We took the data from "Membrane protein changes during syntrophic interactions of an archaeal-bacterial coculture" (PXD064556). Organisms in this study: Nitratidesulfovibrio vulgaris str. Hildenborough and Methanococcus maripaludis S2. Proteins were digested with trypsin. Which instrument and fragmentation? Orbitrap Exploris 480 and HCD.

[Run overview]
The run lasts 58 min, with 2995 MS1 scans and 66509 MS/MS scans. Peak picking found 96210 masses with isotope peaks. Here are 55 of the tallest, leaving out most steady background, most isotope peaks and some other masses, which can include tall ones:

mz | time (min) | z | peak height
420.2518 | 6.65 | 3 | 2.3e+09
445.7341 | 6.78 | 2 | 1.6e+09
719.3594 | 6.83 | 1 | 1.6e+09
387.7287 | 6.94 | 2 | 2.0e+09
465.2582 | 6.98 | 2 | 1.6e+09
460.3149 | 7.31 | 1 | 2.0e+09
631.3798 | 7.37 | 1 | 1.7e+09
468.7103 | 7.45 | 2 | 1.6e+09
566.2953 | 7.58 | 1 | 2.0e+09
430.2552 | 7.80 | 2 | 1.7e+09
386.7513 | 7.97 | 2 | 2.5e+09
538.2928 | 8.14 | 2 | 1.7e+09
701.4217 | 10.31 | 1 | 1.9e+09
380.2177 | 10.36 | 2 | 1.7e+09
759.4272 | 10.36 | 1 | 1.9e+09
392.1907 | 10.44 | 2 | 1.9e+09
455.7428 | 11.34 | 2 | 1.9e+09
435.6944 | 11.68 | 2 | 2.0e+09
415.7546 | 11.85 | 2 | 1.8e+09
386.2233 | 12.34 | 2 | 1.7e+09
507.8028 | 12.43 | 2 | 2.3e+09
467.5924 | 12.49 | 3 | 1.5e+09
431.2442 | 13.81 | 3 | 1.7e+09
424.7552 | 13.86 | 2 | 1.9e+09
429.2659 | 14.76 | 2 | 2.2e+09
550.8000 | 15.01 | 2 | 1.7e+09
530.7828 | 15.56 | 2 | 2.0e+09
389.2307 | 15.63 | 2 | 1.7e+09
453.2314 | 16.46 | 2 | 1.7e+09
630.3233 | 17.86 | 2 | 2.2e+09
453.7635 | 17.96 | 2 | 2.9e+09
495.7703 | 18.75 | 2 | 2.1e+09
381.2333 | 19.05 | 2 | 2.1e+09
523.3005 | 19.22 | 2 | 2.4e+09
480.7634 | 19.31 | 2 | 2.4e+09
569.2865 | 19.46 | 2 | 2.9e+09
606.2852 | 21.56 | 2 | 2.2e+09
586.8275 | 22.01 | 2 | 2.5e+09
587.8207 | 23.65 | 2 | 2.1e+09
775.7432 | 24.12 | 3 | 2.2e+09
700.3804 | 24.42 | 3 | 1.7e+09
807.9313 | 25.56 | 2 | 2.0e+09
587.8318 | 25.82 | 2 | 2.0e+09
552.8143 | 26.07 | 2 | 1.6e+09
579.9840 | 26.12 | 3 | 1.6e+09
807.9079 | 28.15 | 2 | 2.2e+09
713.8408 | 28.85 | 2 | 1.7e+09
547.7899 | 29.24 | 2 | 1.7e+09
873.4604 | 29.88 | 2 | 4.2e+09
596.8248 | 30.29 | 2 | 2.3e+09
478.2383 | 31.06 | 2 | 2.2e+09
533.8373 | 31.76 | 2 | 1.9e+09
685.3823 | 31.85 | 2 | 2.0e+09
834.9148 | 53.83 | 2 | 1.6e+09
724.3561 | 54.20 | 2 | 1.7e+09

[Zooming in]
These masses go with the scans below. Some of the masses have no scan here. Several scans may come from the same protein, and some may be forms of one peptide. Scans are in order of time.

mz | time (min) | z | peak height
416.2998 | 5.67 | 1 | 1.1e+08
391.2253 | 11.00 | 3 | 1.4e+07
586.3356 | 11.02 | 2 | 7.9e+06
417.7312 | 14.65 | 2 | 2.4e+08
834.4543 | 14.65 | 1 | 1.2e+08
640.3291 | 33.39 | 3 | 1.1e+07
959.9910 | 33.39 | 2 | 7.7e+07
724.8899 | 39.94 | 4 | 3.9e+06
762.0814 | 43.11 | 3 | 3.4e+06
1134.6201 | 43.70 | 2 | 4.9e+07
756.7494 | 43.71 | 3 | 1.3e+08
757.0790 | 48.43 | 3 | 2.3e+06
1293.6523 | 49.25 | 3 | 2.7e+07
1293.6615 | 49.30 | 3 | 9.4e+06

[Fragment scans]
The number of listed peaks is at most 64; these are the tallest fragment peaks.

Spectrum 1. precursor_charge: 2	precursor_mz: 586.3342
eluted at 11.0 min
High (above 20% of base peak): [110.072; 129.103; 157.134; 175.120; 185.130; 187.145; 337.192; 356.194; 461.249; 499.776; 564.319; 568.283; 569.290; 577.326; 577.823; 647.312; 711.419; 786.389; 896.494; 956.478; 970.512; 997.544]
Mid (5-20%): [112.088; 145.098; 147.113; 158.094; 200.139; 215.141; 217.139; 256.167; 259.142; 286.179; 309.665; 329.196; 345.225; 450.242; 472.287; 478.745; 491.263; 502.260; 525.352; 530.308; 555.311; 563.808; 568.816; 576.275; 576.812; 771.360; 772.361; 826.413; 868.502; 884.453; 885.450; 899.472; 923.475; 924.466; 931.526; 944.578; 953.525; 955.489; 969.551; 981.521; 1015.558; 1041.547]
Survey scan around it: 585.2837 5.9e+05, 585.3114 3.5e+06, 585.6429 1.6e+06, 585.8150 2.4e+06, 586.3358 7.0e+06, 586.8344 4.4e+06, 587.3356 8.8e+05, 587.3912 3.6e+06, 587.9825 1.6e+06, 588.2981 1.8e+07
Peak labels: {"y1 +R": 175.12, "y5": 461.25, "y6 +D": 576.28, "y7 +A": 647.31, "b2 +LA": 185.13, "b3 +A": 256.17, "b5 +LR": 525.35, "b7 +AD": 711.42, "b10 +GGA": 896.49, "b11 +T": 997.54, "y1-NH3": 158.09, "y2-NH3": 259.14, "y3-H2O": 329.20, "y8-NH3": 786.39, "y9-NH3": 899.47, "y9-NH3(2+)": 450.24, "y10-NH3": 970.51, "y11-NH3": 1041.55, "a2": 157.13, "a10": 868.50, "a11": 969.55, "p-H2O(2+)": 577.33, "p-NH3(2+)": 577.82, "R-NH3 immonium": 112.09}
Possible identities: {"LAALRADGGATR": "almost certain"}

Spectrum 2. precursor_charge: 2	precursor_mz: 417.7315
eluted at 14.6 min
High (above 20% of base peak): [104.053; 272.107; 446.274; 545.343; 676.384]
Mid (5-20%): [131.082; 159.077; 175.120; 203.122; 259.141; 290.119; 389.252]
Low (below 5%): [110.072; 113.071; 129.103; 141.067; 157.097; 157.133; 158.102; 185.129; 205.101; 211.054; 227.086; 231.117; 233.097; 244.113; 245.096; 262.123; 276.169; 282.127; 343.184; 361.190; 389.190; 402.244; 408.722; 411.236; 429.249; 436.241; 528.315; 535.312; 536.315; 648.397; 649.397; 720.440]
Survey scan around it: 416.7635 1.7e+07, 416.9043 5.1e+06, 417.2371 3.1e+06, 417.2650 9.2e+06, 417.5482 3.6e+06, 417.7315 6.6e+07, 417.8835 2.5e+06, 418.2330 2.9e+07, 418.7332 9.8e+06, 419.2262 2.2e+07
Peak labels: {"y1 +R": 175.12, "y2 +T": 276.17, "y3 +I": 389.25, "y4 +G": 446.27, "y5 +V": 545.34, "y6 +M": 676.38, "b2 +GT": 159.08, "b3 +M": 290.12, "b4 +V": 389.19, "y2-NH3": 259.14, "y4-NH3": 429.25, "y5-NH3": 528.32, "b2-H2O": 141.07, "b3-H2O": 272.11, "a2": 131.08, "a3": 262.12, "a4": 361.19, "p-H2O(2+)": 408.72, "VG-CO internal": 129.10, "VG internal": 157.10, "MV-CO internal": 203.12, "TM-CO internal": 205.10, "MV internal": 231.12, "TM internal": 233.10, "M immonium": 104.05}
Possible identities: {"GTMVGITR": "almost certain"}

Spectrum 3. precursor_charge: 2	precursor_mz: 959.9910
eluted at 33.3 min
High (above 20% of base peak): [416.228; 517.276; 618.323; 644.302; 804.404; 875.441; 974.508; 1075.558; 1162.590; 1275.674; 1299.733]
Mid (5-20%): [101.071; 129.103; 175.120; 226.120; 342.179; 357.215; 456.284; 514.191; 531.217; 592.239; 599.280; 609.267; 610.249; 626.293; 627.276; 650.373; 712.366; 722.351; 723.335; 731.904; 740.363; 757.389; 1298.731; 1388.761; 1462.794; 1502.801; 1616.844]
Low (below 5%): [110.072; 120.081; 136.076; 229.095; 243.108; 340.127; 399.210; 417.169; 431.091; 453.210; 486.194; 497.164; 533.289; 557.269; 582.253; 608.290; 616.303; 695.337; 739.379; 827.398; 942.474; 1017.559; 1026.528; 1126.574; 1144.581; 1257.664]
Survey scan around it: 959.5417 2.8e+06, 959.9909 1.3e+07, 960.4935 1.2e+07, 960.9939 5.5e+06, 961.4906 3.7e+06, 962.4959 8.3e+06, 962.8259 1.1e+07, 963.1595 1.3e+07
Peak labels: {"y1 +R": 175.12, "y4 +PSG": 416.23, "y5 +T": 517.28, "y6 +T": 618.32, "y7 +W": 804.40, "y8 +A": 875.44, "y9 +V": 974.51, "y10 +T": 1075.56, "y11 +S": 1162.59, "y12 +L": 1275.67, "y13 +L": 1388.76, "y14 +N": 1502.80, "y15 +N": 1616.84, "b5": 531.22, "b6 +L": 644.30, "b7 +L": 757.39, "y11-H2O": 1144.58, "y12-H2O": 1257.66, "b5-NH3": 514.19, "b6-H2O": 626.29, "b6-NH3": 627.28, "b7-H2O": 739.38, "b7-NH3": 740.36, "b8-NH3": 827.40, "b10-H2O": 1026.53, "a6": 616.30, "NN internal": 229.10, "QN internal": 243.11, "NNL internal": 342.18, "Q immonium": 101.07}
Possible identities: {"SSQNNLLSTVAWTTPSGR": "almost certain"}
Probably co-isolated: ATALVYPALAGKLDGMAVR (2+), giving b4 357.22, b5 456.28, y5 533.29, y10 1017.56, y13 1298.73

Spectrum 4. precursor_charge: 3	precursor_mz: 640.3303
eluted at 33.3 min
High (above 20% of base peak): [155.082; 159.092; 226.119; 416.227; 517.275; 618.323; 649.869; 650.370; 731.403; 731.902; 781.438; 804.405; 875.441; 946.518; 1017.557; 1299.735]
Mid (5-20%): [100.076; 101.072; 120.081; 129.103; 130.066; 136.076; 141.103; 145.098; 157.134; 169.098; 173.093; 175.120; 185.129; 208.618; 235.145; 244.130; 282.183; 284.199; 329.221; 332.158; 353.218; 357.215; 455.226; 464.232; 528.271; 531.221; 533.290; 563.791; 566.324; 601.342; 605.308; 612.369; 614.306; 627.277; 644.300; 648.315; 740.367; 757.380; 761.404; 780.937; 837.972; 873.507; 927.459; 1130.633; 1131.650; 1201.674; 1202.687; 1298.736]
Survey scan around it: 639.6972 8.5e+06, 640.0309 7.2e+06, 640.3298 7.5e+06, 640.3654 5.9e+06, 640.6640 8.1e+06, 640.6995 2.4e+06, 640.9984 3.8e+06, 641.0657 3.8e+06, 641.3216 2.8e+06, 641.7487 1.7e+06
Same neutral mass as scan 3, at another charge and at about the same time. Shared peaks include scan 3's b6, b7, y1, y4, y5, y6, y7 and y8.
Peak labels: {"y1 +R": 175.12, "y4 +PSG": 416.23, "y4(2+)": 208.62, "y5 +T": 517.28, "y6 +T": 618.32, "y7 +W": 804.41, "y8 +A": 875.44, "b5": 531.22, "b6 +L": 644.30, "b7 +L": 757.38, "b6-NH3": 627.28, "b7-NH3": 740.37, "b9-H2O": 927.46, "Q immonium": 101.07, "W immonium": 159.09}
Possible identities: {"SSQNNLLSTVAWTTPSGR": "almost certain"}
Probably co-isolated: ATALVYPALAGKLDGMAVR (3+), giving b2 173.09, b3 244.13, b4 357.22, y5 533.29, y6 648.32, y7 761.40, y9 946.52, y10 1017.56, y11 1130.63, y12 1201.67, y13 1298.74

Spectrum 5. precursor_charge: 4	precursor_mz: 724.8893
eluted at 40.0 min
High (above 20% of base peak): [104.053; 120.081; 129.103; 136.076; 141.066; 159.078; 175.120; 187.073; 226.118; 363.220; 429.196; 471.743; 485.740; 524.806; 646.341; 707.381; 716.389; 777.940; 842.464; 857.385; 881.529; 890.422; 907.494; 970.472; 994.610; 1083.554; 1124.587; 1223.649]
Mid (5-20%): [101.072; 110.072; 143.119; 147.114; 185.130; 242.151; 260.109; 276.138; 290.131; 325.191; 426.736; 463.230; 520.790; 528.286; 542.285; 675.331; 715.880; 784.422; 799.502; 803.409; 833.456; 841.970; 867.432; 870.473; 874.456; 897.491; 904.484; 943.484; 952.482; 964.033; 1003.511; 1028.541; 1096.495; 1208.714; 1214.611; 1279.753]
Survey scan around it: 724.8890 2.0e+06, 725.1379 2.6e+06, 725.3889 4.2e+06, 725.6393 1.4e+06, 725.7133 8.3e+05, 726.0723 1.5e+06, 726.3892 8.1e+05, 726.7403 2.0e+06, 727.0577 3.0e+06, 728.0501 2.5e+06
Peak labels: {"y1 +K": 147.11, "y6(2+)": 363.22, "y8 +GV": 881.53, "y9 +L": 994.61, "y11 +DV": 1208.71, "y12 +A": 1279.75, "y14(2+) +FQ": 777.94, "y15(2+) +Q": 841.97, "y16(2+) +M": 907.49, "y17(2+) +L": 964.03, "y22(3+)": 842.46, "b2 +AD": 187.07, "b9": 857.39, "b9(2+)": 429.20, "b10 +L": 970.47, "b10(2+)": 485.74, "b11 +L": 1083.55, "b11(2+)": 542.29, "b12 +M": 1214.61, "y1-H2O": 129.10, "y15-NH3(2+)": 833.46, "b10-H2O": 952.48, "a2": 159.08, "MQ internal": 260.11, "QF internal": 276.14, "Q immonium": 101.07, "M immonium": 104.05, "F immonium": 120.08}
Possible identities: {"ADGGATRNNLLMQFQADVLGVPVERPK": "almost certain"}

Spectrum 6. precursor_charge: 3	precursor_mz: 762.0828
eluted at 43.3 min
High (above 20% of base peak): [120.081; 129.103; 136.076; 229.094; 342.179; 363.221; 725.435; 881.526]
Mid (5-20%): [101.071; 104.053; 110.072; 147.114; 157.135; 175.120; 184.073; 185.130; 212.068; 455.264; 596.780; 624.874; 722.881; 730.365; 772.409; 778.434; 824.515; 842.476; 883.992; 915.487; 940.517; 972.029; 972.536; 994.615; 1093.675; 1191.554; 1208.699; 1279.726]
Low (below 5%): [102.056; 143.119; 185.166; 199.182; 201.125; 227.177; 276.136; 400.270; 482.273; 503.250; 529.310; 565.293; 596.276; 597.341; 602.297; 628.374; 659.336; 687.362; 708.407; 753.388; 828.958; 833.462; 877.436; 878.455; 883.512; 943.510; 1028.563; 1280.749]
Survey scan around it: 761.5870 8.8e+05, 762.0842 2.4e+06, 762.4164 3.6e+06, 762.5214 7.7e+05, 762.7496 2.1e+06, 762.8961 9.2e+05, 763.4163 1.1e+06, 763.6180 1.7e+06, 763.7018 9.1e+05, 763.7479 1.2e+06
Compared with scan 5, this peptide measures about 612.30 Da lighter. The peaks in common include scan 5's y1, y6(2+), y8, y9, y11 and y12. Shifted by that mass: that scan's b12 to 602.30 (b5 here).
Peak labels: {"y1 +K": 147.11, "y3 +RP": 400.27, "y4 +E": 529.31, "y5 +V": 628.37, "y6 +P": 725.44, "y6(2+)": 363.22, "y7 +V": 824.52, "y8 +G": 881.53, "y9 +L": 994.62, "y10 +V": 1093.68, "y11 +D": 1208.70, "y12 +A": 1279.73, "y16(2+)": 915.49, "y17(2+) +L": 972.03, "y18(2+) +L": 1028.56, "b2 +NN": 229.09, "b3 +L": 342.18, "b4 +L": 455.26, "b5 +M[Oxidation]": 602.30, "b6 +Q": 730.37, "b7 +F": 877.44, "b10 +QAD": 1191.55, "y1-H2O": 129.10, "y6-NH3": 708.41, "y15-NH3(2+)": 833.46, "b2-NH3": 212.07, "LL-CO internal": 199.18, "LL internal": 227.18, "QF internal": 276.14, "PVER internal": 482.27, "Q immonium": 101.07, "E immonium": 102.06, "M immonium": 104.05, "F immonium": 120.08, "y17(2+)+i": 972.54}
Possible identities: {"NNLLM[Oxidation]QFQADVLGVPVERPK": "almost certain"}

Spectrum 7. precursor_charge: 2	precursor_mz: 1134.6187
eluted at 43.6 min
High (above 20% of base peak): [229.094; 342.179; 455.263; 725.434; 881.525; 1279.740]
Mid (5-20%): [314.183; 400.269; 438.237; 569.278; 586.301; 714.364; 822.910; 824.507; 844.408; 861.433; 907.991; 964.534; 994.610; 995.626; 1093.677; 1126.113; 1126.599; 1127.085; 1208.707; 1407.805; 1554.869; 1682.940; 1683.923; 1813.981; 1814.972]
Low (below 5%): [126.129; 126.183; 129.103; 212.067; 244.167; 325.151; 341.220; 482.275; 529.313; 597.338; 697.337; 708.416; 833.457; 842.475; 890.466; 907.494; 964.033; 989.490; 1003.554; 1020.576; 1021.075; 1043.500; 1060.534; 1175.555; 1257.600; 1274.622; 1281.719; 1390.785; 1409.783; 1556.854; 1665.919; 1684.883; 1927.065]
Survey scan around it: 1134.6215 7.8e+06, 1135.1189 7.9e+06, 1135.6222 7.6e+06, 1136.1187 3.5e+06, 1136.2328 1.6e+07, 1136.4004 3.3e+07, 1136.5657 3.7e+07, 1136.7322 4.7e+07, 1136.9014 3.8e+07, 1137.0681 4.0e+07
Relative to scan 6, the neutral mass is about 16.00 Da lighter. The peaks in common include that scan's y4, y6, y7, y8, y9, y10, y11 and y12. Moved by the same mass, divided by the ion's charge: scan 6's b5 to 586.30, b6 to 714.36, b7 to 861.43, b10 to 1175.56, y16(2+) to 907.49.
Peak labels: {"y2 +PK": 244.17, "y3 +R": 400.27, "y4 +E": 529.31, "y6 +PV": 725.43, "y7 +V": 824.51, "y8 +G": 881.53, "y9 +L": 994.61, "y10 +V": 1093.68, "y11 +D": 1208.71, "y12 +A": 1279.74, "y13 +Q": 1407.81, "y14 +F": 1554.87, "y15 +Q": 1682.94, "y16 +M": 1813.98, "y16(2+)": 907.49, "y17 +L": 1927.07, "y17(2+)": 964.03, "y18(2+) +L": 1020.58, "b2 +NN": 229.09, "b3 +L": 342.18, "b4 +L": 455.26, "b5 +M": 586.30, "b6 +Q": 714.36, "b7 +F": 861.43, "b8 +Q": 989.49, "b9 +A": 1060.53, "b10 +D": 1175.56, "b11 +V": 1274.62, "y1-H2O": 129.10, "y6-NH3": 708.42, "y13-NH3": 1390.79, "y15-NH3": 1665.92, "y15-NH3(2+)": 833.46, "b2-NH3": 212.07, "b3-NH3": 325.15, "b4-NH3": 438.24, "b5-NH3": 569.28, "b6-NH3": 697.34, "b7-NH3": 844.41, "b9-NH3": 1043.50, "b11-NH3": 1257.60, "a3": 314.18, "p-NH3(2+)": 1126.11, "NLL internal": 341.22, "PVER internal": 482.28, "y16(2+)+i": 907.99, "y17(2+)+i": 964.53, "y18(2+)+i": 1021.08, "y16+i": 1814.97}
Possible identities: {"NNLLMQFQADVLGVPVERPK": "almost certain"}

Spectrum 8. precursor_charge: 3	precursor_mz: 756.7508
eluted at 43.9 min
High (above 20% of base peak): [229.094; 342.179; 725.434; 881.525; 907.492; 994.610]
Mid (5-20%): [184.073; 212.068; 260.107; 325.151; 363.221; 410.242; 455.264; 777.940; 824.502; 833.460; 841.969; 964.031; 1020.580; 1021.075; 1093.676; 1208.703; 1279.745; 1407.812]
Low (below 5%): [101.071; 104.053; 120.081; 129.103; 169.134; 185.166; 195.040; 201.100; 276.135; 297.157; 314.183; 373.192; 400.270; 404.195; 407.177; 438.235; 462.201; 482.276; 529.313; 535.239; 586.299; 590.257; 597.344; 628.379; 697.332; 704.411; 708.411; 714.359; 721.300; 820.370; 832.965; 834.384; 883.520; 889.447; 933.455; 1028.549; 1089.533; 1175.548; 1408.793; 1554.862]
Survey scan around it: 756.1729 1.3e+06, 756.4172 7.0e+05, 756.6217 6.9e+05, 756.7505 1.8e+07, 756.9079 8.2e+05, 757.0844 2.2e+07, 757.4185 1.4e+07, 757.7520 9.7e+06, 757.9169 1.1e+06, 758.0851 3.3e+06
Same neutral mass as scan 7, at another charge and at about the same time. Shared peaks include scan 7's y10, y11, y12, y13, y14, y16(2+), y17(2+) and y18(2+).
Peak labels: {"y3 +RPK": 400.27, "y4 +E": 529.31, "y5 +V": 628.38, "y6 +P": 725.43, "y6(2+)": 363.22, "y7 +V": 824.50, "y8 +G": 881.53, "y9 +L": 994.61, "y10 +V": 1093.68, "y11 +D": 1208.70, "y12 +A": 1279.75, "y13 +Q": 1407.81, "y13(2+)": 704.41, "y14 +F": 1554.86, "y14(2+)": 777.94, "y15(2+) +Q": 841.97, "y16(2+) +M": 907.49, "y17(2+) +L": 964.03, "y18(2+) +L": 1020.58, "b2 +NN": 229.09, "b3 +L": 342.18, "b4 +L": 455.26, "b5 +M": 586.30, "b6 +Q": 714.36, "b10": 1175.55, "y1-H2O": 129.10, "y6-NH3": 708.41, "y15-H2O(2+)": 832.97, "y15-NH3(2+)": 833.46, "b2-NH3": 212.07, "b3-NH3": 325.15, "b4-NH3": 438.24, "b6-NH3": 697.33, "a2": 201.10, "a3": 314.18, "MQ internal": 260.11, "QF internal": 276.14, "LMQ internal": 373.19, "QFQ internal": 404.20, "MQF internal": 407.18, "FQAD internal": 462.20, "PVER internal": 482.28, "MQFQ internal": 535.24, "Q immonium": 101.07, "M immonium": 104.05, "F immonium": 120.08, "y18(2+)+i": 1021.08}
Possible identities: {"NNLLMQFQADVLGVPVERPK": "almost certain"}

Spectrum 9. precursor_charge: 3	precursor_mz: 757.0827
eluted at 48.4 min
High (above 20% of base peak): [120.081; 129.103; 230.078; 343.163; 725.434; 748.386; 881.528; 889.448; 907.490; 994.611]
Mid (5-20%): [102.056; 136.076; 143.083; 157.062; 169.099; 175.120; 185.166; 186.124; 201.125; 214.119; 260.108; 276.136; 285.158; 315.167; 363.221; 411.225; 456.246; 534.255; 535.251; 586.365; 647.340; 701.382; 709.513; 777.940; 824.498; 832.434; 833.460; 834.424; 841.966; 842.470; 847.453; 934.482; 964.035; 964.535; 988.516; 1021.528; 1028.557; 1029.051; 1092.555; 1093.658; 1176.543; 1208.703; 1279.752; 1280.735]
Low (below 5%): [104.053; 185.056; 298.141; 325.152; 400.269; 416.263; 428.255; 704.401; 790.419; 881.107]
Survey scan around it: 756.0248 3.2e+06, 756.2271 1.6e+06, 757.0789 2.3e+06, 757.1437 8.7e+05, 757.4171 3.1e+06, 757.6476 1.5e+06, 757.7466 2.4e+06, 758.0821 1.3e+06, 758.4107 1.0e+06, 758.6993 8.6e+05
Compared with scan 8, the neutral mass is about 1.00 Da heavier. The peaks in common include that scan's y9, y11, y12, y13(2+), y14(2+), y15(2+), y16(2+) and y17(2+). Moved by the same mass: that scan's b10 to 1176.54.
Peak labels: {"y3 +RPK": 400.27, "y6 +PVE": 725.43, "y6(2+)": 363.22, "y7 +V": 824.50, "y8 +G": 881.53, "y9 +L": 994.61, "y11 +DV": 1208.70, "y12 +A": 1279.75, "y13(2+) +Q": 704.40, "y14(2+) +F": 777.94, "y15(2+) +Q": 841.97, "y16(2+) +M": 907.49, "y17(2+) +L": 964.04, "b2 +N[Deamidated]N": 230.08, "b3 +L": 343.16, "b4 +L": 456.25, "b10": 1176.54, "y1-H2O": 129.10, "y15-NH3(2+)": 833.46, "b3-H2O": 325.15, "a3": 315.17, "a4": 428.26, "MQ internal": 260.11, "QF internal": 276.14, "E immonium": 102.06, "M immonium": 104.05, "F immonium": 120.08, "y15(2+)+i": 842.47, "y17(2+)+i": 964.54}
Possible identities: {"N[Deamidated]NLLMQFQADVLGVPVERPK": "about even", "NN[Deamidated]LLMQFQADVLGVPVERPK": "about even"}

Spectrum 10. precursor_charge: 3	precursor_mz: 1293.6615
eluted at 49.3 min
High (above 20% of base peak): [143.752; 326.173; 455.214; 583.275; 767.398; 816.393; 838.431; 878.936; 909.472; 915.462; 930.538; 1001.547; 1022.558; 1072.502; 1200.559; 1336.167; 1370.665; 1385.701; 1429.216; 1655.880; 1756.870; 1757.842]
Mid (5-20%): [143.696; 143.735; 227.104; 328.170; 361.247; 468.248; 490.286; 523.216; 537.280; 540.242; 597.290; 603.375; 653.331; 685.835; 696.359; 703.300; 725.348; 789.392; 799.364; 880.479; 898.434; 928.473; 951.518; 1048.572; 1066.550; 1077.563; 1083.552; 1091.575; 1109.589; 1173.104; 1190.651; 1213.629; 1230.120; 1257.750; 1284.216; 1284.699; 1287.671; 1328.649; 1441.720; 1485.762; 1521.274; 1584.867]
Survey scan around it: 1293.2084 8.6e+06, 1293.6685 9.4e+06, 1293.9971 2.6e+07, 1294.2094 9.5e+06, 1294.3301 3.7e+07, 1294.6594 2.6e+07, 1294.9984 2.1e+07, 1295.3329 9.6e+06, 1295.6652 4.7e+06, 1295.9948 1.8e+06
Peak labels: {"y4": 537.28, "y8": 1072.50, "y10 +GA": 1200.56, "y12 +GL": 1370.67, "y12(2+)": 685.84, "y13 +A": 1441.72, "y16 +PAF": 1756.87, "y16(2+)": 878.94, "y17(2+) +V": 928.47, "y19(2+) +YL": 1066.55, "y22(2+) +GGV": 1173.10, "y23(2+) +N": 1230.12, "y25(2+) +PD": 1336.17, "y26(2+) +V": 1385.70, "y27(2+) +S": 1429.22, "y28(2+) +L": 1485.76, "b5": 468.25, "b6 +E": 597.29, "b7 +Q": 725.35, "b8 +L": 838.43, "b9 +A": 909.47, "b10 +L": 1022.56, "b11 +S": 1109.59, "b11-H2O": 1091.58, "b12-H2O": 1190.65, "p-H2O(3+)": 1287.67, "PE internal": 227.10, "PEV internal": 326.17, "PEVE internal": 455.21, "PDNGGV internal": 540.24, "PEVEQ internal": 583.28, "PEVEQL internal": 696.36}
Possible identities: {"AAPEVEQLALSVPDNGGVYLVPAFAGLGAPHWDQYAR": "almost certain"}
Probably co-isolated: AFIERGDLVPDDITIPMVLETLK (2+), giving y3 361.25, y4 490.29, y5 603.38, b7 789.39, y8 930.54, b9 1001.55, b11 1213.63, y11 1257.75, b12 1328.65, y14 1584.87, b15 1655.88

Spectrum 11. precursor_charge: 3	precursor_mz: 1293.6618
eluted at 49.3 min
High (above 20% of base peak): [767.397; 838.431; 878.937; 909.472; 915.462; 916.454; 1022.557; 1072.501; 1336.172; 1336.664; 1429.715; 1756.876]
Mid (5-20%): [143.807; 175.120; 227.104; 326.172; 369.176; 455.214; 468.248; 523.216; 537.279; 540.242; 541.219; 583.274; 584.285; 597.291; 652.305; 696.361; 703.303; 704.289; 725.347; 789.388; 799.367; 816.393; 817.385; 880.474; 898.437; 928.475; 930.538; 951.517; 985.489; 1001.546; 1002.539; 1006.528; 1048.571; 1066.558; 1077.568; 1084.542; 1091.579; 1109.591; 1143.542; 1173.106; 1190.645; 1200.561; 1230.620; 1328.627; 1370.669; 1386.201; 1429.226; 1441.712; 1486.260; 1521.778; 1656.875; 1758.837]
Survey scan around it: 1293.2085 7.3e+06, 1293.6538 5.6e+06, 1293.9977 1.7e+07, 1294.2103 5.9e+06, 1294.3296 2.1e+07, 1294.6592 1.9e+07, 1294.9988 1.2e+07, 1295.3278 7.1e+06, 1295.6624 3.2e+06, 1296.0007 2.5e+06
Same precursor as scan 10 and at about the same time. Shared peaks include that scan's y13, y16, y16(2+), y17(2+), y19(2+), y22(2+), y25(2+) and y27(2+).
Peak labels: {"y1 +R": 175.12, "y4 +QYA": 537.28, "y5 +D": 652.31, "y8 +PHW": 1072.50, "y9 +A": 1143.54, "y10 +G": 1200.56, "y12 +GL": 1370.67, "y13 +A": 1441.71, "y16 +PAF": 1756.88, "y16(2+)": 878.94, "y17(2+) +V": 928.48, "y19(2+) +YL": 1066.56, "y22(2+) +GGV": 1173.11, "y25(2+) +PDN": 1336.17, "y27(2+) +SV": 1429.23, "b4": 369.18, "b5 +V": 468.25, "b6 +E": 597.29, "b7 +Q": 725.35, "b8 +L": 838.43, "b9 +A": 909.47, "b10 +L": 1022.56, "b11 +S": 1109.59, "b11-H2O": 1091.58, "b12-H2O": 1190.65, "PE internal": 227.10, "PEV internal": 326.17, "PEVE internal": 455.21, "PDNGGV internal": 540.24, "PEVEQ internal": 583.27, "PEVEQL internal": 696.36}
Possible identities: {"AAPEVEQLALSVPDNGGVYLVPAFAGLGAPHWDQYAR": "almost certain"}

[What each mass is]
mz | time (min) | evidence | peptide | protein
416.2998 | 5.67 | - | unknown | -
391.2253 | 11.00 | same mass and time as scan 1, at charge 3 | LAALRADGGATR | glpK
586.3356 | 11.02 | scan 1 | LAALRADGGATR | glpK
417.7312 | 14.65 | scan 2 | GTMVGITR | glpK
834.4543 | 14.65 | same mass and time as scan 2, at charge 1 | GTMVGITR | glpK
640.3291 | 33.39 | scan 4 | SSQNNLLSTVAWTTPSGR | glpK
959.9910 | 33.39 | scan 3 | SSQNNLLSTVAWTTPSGR | glpK
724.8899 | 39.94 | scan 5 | ADGGATRNNLLMQFQADVLGVPVERPK | glpK
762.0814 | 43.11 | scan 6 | NNLLM[Oxidation]QFQADVLGVPVERPK | glpK
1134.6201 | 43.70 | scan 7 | NNLLMQFQADVLGVPVERPK | glpK
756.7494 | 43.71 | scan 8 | NNLLMQFQADVLGVPVERPK | glpK
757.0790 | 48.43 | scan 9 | N[Deamidated]NLLMQFQADVLGVPVERPK (site uncertain) | glpK
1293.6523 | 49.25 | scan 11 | AAPEVEQLALSVPDNGGVYLVPAFAGLGAPHWDQYAR | glpK
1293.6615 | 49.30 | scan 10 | AAPEVEQLALSVPDNGGVYLVPAFAGLGAPHWDQYAR | glpK

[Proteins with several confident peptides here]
- Scans 1, 2, 3, 4, 5, 6, 7, 8, 9, 10 and 11: 6 peptides of Glycerol kinase (glpK, Q726H4, Nitratidesulfovibrio vulgaris). These scans cover residues 279-296, 323-367 and 401-432 of its 497 residues.